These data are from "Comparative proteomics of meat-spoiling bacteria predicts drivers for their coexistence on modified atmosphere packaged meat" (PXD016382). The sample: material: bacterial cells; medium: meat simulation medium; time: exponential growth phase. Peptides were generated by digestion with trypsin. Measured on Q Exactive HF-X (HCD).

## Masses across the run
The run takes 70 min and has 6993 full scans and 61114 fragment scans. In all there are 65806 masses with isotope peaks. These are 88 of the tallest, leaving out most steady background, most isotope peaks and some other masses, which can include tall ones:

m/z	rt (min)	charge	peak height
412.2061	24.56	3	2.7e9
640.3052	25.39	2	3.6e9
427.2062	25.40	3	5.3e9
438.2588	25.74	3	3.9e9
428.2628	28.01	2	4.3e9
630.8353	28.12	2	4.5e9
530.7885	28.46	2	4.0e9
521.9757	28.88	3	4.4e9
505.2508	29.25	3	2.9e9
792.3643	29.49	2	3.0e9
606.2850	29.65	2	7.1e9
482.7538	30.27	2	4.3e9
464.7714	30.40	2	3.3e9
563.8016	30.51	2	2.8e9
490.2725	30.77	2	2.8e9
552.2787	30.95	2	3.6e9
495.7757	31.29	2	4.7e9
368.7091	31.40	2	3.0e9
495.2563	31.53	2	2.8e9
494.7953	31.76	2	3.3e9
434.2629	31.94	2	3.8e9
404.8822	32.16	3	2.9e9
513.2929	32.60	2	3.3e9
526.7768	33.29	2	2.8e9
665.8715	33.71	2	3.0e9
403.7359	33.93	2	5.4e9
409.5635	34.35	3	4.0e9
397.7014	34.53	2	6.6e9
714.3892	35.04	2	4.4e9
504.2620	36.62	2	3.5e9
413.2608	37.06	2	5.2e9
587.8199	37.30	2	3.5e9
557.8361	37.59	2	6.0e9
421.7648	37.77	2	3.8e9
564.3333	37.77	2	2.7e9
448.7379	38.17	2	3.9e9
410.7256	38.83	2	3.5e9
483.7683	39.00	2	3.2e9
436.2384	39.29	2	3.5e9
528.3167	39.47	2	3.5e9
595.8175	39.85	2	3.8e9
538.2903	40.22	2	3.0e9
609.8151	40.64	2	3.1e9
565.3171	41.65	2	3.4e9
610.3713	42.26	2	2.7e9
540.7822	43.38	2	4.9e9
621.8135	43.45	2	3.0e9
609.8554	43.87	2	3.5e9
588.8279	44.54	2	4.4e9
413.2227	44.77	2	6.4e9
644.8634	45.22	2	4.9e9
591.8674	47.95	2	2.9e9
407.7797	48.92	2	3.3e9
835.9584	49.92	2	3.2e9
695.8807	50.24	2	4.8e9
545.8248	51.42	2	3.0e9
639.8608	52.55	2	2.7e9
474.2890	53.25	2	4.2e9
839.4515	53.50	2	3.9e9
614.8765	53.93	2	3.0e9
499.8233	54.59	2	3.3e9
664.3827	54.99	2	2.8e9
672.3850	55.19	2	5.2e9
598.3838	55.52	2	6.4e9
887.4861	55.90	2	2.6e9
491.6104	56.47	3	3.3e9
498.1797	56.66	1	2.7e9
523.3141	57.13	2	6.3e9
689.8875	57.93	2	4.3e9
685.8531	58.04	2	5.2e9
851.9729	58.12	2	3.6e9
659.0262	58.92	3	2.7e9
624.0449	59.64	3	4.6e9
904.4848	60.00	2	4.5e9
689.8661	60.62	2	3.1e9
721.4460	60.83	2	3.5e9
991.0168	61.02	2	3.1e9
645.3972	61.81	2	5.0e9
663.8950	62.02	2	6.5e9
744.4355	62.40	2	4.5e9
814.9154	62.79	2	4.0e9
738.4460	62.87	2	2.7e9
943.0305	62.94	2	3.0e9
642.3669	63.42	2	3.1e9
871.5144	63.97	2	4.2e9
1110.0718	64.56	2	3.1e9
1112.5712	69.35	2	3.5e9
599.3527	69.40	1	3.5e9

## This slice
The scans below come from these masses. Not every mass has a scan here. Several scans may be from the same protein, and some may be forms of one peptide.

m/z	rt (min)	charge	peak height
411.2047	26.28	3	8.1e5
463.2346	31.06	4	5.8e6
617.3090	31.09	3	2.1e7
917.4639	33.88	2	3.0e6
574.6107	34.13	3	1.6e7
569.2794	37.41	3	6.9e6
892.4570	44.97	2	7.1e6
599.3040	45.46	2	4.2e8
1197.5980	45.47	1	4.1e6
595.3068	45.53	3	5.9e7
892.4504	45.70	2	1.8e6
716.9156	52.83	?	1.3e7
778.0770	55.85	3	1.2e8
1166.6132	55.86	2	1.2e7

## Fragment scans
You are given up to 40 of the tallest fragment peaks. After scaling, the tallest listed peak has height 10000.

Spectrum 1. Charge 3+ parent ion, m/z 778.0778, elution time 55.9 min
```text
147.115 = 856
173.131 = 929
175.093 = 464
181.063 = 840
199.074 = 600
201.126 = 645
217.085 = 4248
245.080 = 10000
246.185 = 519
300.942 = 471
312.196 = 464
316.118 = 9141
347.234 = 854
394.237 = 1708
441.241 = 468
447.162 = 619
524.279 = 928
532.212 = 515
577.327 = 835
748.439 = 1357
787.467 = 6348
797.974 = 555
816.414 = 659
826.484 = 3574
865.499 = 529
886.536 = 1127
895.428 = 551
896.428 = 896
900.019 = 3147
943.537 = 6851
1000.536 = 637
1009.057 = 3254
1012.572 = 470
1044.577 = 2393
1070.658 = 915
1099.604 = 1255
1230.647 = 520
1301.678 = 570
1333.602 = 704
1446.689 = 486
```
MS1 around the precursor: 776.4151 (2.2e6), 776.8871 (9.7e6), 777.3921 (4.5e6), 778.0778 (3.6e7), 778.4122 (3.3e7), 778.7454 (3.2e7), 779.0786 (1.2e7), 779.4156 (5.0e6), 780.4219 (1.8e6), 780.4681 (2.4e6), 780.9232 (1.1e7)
Peptide candidates:
  DEAMSFGVRPGDAIVPLTETVK, confident
From: Glutamyl aminopeptidase (pepA, A0A5F0MEF5)
Annotation: 147.115 = y1, 246.185 = y2, 347.234 = y3, 577.327 = y5, 787.467 = y7, 394.237 = y7++, 886.536 = y8, 1070.658 = y10, 748.439 = y14++, 797.974 = y15++, 826.484 = y16++, 900.019 = y17++, 943.537 = y18++, 1009.057 = y19++, 1044.577 = y20++, 245.080 = b2, 316.118 = b3, 447.162 = b4, 1333.602 = b13, 1446.689 = b14, 1000.536 = y19-NH3++, 217.085 = a2, 173.131 = internal-TV-CO, 201.126 = internal-TV, 312.196 = internal-PLT, 441.241 = internal-PLTE

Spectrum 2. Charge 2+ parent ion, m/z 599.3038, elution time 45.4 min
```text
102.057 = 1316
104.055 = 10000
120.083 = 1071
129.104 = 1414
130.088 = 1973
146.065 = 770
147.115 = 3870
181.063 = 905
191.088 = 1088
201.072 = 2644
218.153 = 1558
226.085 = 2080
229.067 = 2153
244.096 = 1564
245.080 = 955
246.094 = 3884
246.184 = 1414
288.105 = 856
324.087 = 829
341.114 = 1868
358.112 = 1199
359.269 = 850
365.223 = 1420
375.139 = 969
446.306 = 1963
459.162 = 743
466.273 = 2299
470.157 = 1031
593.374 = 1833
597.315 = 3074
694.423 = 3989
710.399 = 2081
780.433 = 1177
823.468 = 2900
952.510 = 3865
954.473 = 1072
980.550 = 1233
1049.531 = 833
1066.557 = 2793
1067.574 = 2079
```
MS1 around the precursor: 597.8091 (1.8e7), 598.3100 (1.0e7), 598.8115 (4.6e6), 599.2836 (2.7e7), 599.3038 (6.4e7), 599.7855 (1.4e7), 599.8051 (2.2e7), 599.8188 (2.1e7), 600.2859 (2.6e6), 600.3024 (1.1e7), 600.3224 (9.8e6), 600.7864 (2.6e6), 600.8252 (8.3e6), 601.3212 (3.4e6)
Peptide candidates:
  MNEETFSLVK, confident
From: Glutamyl aminopeptidase (pepA, A0A5F0MEF5)
Annotation: 147.115 = y1, 246.184 = y2, 359.269 = y3, 446.306 = y4, 593.374 = y5, 694.423 = y6, 823.468 = y7, 952.510 = y8, 1066.557 = y9, 246.094 = b2, 375.139 = b3, 129.104 = y1-H2O, 130.088 = y1-NH3, 1049.531 = y9-NH3, 229.067 = b2-NH3, 358.112 = b3-NH3, 226.085 = internal-NE-H2O, 244.096 = internal-NE, 102.057 = imm(E), 104.055 = imm(M), 120.083 = imm(F)

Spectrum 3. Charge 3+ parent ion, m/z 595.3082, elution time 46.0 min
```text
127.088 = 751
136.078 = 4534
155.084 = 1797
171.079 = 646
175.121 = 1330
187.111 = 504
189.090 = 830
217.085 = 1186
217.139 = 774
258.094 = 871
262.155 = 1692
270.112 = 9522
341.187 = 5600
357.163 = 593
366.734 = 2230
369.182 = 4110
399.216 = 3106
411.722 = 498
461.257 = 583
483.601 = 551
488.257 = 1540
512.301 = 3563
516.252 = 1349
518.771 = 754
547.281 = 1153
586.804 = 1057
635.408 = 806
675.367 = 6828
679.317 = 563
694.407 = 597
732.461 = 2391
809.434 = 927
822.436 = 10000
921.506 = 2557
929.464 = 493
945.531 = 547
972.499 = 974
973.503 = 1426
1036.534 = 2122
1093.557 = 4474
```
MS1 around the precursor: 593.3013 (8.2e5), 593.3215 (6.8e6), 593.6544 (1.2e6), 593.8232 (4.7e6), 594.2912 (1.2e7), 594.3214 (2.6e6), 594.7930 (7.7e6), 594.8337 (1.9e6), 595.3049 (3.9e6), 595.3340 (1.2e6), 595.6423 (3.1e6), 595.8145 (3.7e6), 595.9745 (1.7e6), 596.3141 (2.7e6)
Peptide candidates:
  GDYPC(+57.02)VSSSVPPHLLR, possible
From: Glutamyl aminopeptidase (pepA, A0A5F0MEF5), if the peptide is right
Annotation: 175.121 = y1, 635.408 = y5, 732.461 = y6, 366.734 = y6++, 136.078 = imm(Y)

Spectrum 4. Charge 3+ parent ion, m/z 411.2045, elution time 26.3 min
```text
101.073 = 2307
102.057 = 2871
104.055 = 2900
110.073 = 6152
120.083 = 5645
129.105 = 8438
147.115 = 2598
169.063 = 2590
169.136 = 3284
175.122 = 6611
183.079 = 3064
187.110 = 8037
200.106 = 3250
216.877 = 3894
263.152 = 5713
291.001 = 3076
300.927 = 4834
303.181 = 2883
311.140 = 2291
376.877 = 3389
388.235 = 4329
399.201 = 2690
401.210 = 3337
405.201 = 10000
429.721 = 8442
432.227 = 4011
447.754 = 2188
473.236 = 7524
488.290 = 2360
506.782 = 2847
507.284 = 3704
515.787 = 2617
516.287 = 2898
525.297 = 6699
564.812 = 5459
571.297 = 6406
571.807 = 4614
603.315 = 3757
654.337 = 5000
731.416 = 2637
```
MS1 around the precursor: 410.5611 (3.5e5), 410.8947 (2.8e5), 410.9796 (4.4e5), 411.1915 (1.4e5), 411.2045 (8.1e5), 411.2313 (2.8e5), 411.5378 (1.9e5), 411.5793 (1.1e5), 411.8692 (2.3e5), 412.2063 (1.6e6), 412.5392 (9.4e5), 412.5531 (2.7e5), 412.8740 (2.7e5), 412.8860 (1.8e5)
Peptide candidates:
  QGTSGFEHNVR, confident
From: Glutamyl aminopeptidase (pepA, A0A5F0MEF5)
Annotation: 175.122 = y1, 388.235 = y3, 525.297 = y4, 263.152 = y4++, 654.337 = y5, 401.210 = y6++, 429.721 = y7++, 473.236 = y8++, 507.284 = y4-H2O, 169.063 = b2-NH3, 101.073 = a1, 405.201 = precursor-H2O+++, 102.057 = imm(E), 110.073 = imm(H), 120.083 = imm(F)

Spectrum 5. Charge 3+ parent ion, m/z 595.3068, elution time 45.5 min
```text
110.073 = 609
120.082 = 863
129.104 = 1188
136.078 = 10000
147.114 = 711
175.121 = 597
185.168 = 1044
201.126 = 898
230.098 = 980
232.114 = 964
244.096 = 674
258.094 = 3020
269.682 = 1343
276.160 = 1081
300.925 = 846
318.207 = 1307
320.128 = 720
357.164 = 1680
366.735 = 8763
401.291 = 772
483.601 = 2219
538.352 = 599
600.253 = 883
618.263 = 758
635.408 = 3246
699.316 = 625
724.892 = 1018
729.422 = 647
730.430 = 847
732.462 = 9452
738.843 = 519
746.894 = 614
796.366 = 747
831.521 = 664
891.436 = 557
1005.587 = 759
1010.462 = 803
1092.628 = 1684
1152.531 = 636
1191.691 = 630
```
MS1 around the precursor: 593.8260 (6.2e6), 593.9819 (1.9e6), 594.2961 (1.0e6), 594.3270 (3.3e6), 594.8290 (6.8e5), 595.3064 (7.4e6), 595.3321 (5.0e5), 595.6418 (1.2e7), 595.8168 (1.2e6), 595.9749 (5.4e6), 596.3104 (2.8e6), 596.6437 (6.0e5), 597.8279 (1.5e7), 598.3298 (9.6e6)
Peptide candidates:
  GDYPC(+57.02)VSSSVPPHLLR, confident
From: Glutamyl aminopeptidase (pepA, A0A5F0MEF5)
Annotation: 175.121 = y1, 401.291 = y3, 538.352 = y4, 269.682 = y4++, 635.408 = y5, 318.207 = y5++, 732.462 = y6, 366.735 = y6++, 831.521 = y7, 1005.587 = y9, 1092.628 = y10, 1191.691 = y11, 724.892 = y13++, 483.601 = y13+++, 230.098 = internal-PC(+57.02)-CO, 258.094 = internal-PC(+57.02), 357.164 = internal-PC(+57.02)V, 618.263 = internal-PC(+57.02)VSSS, 110.073 = imm(H), 136.078 = imm(Y)

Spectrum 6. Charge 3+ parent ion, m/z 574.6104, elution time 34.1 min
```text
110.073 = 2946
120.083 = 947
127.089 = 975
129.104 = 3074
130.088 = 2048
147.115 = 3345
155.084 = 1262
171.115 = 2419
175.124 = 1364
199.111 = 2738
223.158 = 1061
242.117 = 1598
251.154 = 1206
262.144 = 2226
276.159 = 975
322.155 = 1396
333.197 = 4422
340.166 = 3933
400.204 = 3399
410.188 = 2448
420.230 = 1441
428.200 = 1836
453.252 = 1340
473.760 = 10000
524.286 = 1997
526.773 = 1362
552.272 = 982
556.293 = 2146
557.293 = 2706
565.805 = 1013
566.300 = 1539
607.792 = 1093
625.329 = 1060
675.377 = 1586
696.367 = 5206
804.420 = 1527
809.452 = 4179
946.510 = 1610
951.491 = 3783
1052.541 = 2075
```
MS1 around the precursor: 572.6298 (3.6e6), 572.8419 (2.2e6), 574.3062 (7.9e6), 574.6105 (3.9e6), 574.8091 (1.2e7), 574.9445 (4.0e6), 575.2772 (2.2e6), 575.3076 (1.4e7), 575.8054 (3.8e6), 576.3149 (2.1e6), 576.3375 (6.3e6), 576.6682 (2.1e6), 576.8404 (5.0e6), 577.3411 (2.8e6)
Peptide candidates:
  M(+15.99)TELQGTSGFEHNVR, possible
From: Glutamyl aminopeptidase (pepA, A0A5F0MEF5), if the peptide is right
Annotation: 552.272 = y10++, 607.792 = y11-NH3++, 110.073 = imm(H), 120.083 = imm(F)

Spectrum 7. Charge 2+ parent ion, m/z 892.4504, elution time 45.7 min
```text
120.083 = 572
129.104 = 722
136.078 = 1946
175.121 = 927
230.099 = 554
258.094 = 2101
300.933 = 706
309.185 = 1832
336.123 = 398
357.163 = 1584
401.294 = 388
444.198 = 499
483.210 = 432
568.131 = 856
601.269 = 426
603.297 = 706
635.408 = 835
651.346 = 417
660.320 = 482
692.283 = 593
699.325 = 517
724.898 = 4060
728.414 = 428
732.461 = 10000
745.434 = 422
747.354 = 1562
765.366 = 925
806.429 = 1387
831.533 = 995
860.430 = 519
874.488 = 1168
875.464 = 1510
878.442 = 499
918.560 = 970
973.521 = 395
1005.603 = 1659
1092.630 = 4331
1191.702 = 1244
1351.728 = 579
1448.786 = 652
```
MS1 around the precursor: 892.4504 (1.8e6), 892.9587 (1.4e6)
The same neutral mass as scan 5, at another charge and at about the same time. Shared peaks include scan 5's y3, y5, y6, y7, y9, y10, y11 and y13++.
Peptide candidates:
  GDYPC(+57.02)VSSSVPPHLLR, probable
From: Glutamyl aminopeptidase (pepA, A0A5F0MEF5)
Annotation: 175.121 = y1, 401.294 = y3, 635.408 = y5, 732.461 = y6, 831.533 = y7, 918.560 = y8, 1005.603 = y9, 1092.630 = y10, 1191.702 = y11, 1351.728 = y12, 1448.786 = y13, 724.898 = y13++, 806.429 = y14++, 336.123 = b3, 692.283 = b6, 230.099 = internal-PC(+57.02)-CO, 258.094 = internal-PC(+57.02), 357.163 = internal-PC(+57.02)V, 444.198 = internal-PC(+57.02)VS, 136.078 = imm(Y)

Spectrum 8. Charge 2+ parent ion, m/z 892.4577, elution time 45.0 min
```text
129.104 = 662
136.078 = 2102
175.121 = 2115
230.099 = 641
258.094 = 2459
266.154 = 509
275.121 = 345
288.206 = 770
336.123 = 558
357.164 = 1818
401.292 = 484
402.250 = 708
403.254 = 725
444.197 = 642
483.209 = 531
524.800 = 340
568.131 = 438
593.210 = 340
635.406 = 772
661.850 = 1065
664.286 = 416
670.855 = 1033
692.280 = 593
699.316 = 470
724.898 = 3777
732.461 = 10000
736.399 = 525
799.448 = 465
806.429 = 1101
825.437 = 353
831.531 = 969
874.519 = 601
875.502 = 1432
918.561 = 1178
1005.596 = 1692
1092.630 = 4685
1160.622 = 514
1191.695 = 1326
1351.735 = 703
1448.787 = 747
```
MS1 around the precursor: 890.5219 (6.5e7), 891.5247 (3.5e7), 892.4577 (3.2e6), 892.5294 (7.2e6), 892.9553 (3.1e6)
Same neutral mass as scan 5, at another charge. Recurring here: scan 5's y3, y5, y6, y7, y9, y10, y11 and y13++.
Peptide candidates:
  GDYPC(+57.02)VSSSVPPHLLR, confident
From: Glutamyl aminopeptidase (pepA, A0A5F0MEF5)
Annotation: 175.121 = y1, 288.206 = y2, 401.292 = y3, 635.406 = y5, 732.461 = y6, 831.531 = y7, 918.561 = y8, 1005.596 = y9, 1092.630 = y10, 1191.695 = y11, 1351.735 = y12, 1448.787 = y13, 724.898 = y13++, 806.429 = y14++, 336.123 = b3, 593.210 = b5, 692.280 = b6, 664.286 = a6, 230.099 = internal-PC(+57.02)-CO, 258.094 = internal-PC(+57.02), 357.164 = internal-PC(+57.02)V, 444.197 = internal-PC(+57.02)VS, 136.078 = imm(Y)

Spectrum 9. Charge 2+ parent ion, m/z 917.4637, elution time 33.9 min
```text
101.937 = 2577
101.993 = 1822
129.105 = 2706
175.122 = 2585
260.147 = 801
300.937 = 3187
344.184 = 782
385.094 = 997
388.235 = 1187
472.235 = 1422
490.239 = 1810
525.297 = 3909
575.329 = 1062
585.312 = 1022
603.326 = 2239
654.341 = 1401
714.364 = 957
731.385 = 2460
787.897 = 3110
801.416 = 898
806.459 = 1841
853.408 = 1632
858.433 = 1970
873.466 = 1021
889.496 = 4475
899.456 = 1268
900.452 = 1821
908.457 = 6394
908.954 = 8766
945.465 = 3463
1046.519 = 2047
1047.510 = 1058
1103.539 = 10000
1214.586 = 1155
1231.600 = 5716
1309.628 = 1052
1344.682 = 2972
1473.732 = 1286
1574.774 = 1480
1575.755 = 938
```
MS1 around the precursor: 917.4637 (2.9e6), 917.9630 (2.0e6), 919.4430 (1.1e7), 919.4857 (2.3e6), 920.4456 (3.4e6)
Relative to scan 4, the neutral mass is about 602.32 Da heavier. The peaks in common include scan 4's y1, y3, y4 and y5.
Peptide candidates:
  KMTELQGTSGFEHNVR, confident
From: Glutamyl aminopeptidase (pepA, A0A5F0MEF5)
Annotation: 175.122 = y1, 388.235 = y3, 525.297 = y4, 654.341 = y5, 801.416 = y6, 858.433 = y7, 945.465 = y8, 1046.519 = y9, 1103.539 = y10, 1231.600 = y11, 1344.682 = y12, 1473.732 = y13, 1574.774 = y14, 787.897 = y14++, 853.408 = y15++, 260.147 = b2, 490.239 = b4, 603.326 = b5, 731.385 = b6, 1309.628 = b12, 1214.586 = y11-NH3, 472.235 = b4-H2O, 585.312 = b5-H2O, 714.364 = b6-NH3, 575.329 = a5, 908.457 = precursor-H2O++, 908.954 = precursor-NH3++, 344.184 = internal-TEL

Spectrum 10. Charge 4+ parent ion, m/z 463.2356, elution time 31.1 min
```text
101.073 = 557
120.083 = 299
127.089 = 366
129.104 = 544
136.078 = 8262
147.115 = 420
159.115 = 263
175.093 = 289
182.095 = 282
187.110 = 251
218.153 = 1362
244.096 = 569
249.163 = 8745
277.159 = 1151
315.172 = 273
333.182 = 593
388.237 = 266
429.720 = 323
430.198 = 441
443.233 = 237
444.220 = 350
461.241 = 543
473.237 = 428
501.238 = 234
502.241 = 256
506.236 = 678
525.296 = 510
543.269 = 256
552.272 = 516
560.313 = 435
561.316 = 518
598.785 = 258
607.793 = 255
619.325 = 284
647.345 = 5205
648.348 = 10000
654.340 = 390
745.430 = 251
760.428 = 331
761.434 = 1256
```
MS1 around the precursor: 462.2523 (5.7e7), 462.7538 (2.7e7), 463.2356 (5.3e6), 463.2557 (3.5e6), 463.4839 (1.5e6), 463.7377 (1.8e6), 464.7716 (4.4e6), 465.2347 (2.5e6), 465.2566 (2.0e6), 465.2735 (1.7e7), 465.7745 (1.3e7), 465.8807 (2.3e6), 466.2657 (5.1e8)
Compared with scan 9, the neutral mass is about 16.00 Da heavier. The peaks in common include that scan's y3, y4 and y5. Shifted by that mass: that scan's b4 to 506.236, b5 to 619.325.
Peptide candidates:
  KM(+15.99)TELQGTSGFEHNVR, probable
From: Glutamyl aminopeptidase (pepA, A0A5F0MEF5)
Annotation: 388.237 = y3, 525.296 = y4, 654.340 = y5, 429.720 = y7++, 473.237 = y8++, 552.272 = y10++, 506.236 = b4, 619.325 = b5, 543.269 = y10-H2O++, 607.793 = y11-NH3++, 444.220 = b8-H2O++, 101.073 = imm(Q), 120.083 = imm(F)

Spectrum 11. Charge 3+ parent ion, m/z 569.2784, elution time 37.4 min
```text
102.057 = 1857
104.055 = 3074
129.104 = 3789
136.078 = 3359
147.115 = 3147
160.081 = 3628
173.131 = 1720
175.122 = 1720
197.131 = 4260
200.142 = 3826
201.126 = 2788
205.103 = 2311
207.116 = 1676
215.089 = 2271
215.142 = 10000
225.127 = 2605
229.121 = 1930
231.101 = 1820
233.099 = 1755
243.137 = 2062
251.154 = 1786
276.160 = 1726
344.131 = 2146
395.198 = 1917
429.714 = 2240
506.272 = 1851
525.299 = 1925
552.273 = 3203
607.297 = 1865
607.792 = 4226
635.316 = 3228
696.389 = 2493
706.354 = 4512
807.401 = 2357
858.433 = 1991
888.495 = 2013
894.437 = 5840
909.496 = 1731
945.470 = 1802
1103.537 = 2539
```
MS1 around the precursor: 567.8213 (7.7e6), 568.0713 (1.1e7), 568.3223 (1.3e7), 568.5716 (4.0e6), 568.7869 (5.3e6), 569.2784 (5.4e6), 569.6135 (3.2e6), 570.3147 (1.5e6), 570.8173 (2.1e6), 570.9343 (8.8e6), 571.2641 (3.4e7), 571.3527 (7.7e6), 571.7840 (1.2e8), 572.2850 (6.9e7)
Relative to scan 9, this peptide measures about 128.10 Da lighter. Shared peaks include scan 9's y1, y4, y7, y8 and y10.
Peptide candidates:
  MTELQGTSGFEHNVR, probable
From: Glutamyl aminopeptidase (pepA, A0A5F0MEF5)
Annotation: 175.122 = y1, 525.299 = y4, 858.433 = y7, 429.714 = y7++, 945.470 = y8, 1103.537 = y10, 552.273 = y10++, 233.099 = b2, 607.297 = y11-H2O++, 607.792 = y11-NH3++, 215.089 = b2-H2O, 344.131 = b3-H2O, 205.103 = a2, 102.057 = imm(E), 104.055 = imm(M)
Likely co-fragmented peptide: ELSTAEMVEK (2+, m/z 568.79): 147.115 = y1, 243.137 = b2, 276.160 = y2, 506.272 = y4, 635.316 = y5, 706.354 = y6, 807.401 = y7, 894.437 = y8

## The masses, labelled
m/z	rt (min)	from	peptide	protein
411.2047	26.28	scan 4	QGTSGFEHNVR	pepA
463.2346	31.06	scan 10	KM(+15.99)TELQGTSGFEHNVR	pepA
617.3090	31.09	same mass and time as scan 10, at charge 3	KM(+15.99)TELQGTSGFEHNVR	pepA
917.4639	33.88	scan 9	KMTELQGTSGFEHNVR	pepA
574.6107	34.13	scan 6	M(+15.99)TELQGTSGFEHNVR (uncertain)	pepA, if the peptide is right
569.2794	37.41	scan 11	MTELQGTSGFEHNVR	pepA
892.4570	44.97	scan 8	GDYPC(+57.02)VSSSVPPHLLR	pepA
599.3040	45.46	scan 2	MNEETFSLVK	pepA
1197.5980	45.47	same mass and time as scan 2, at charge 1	MNEETFSLVK	pepA
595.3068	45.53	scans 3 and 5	GDYPC(+57.02)VSSSVPPHLLR	pepA
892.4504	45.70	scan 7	GDYPC(+57.02)VSSSVPPHLLR	pepA
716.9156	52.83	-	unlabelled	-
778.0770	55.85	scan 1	DEAMSFGVRPGDAIVPLTETVK	pepA
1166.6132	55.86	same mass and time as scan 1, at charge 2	DEAMSFGVRPGDAIVPLTETVK	pepA

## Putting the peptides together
- Scans 1, 2, 4, 5, 7, 8, 9, 10 and 11: 6 peptides of Glutamyl aminopeptidase (pepA, A0A5F0MEF5). These scans cover residues 1-26, 109-124 and 148-169 of its 359 residues. Scans 3 and 6 may belong here too.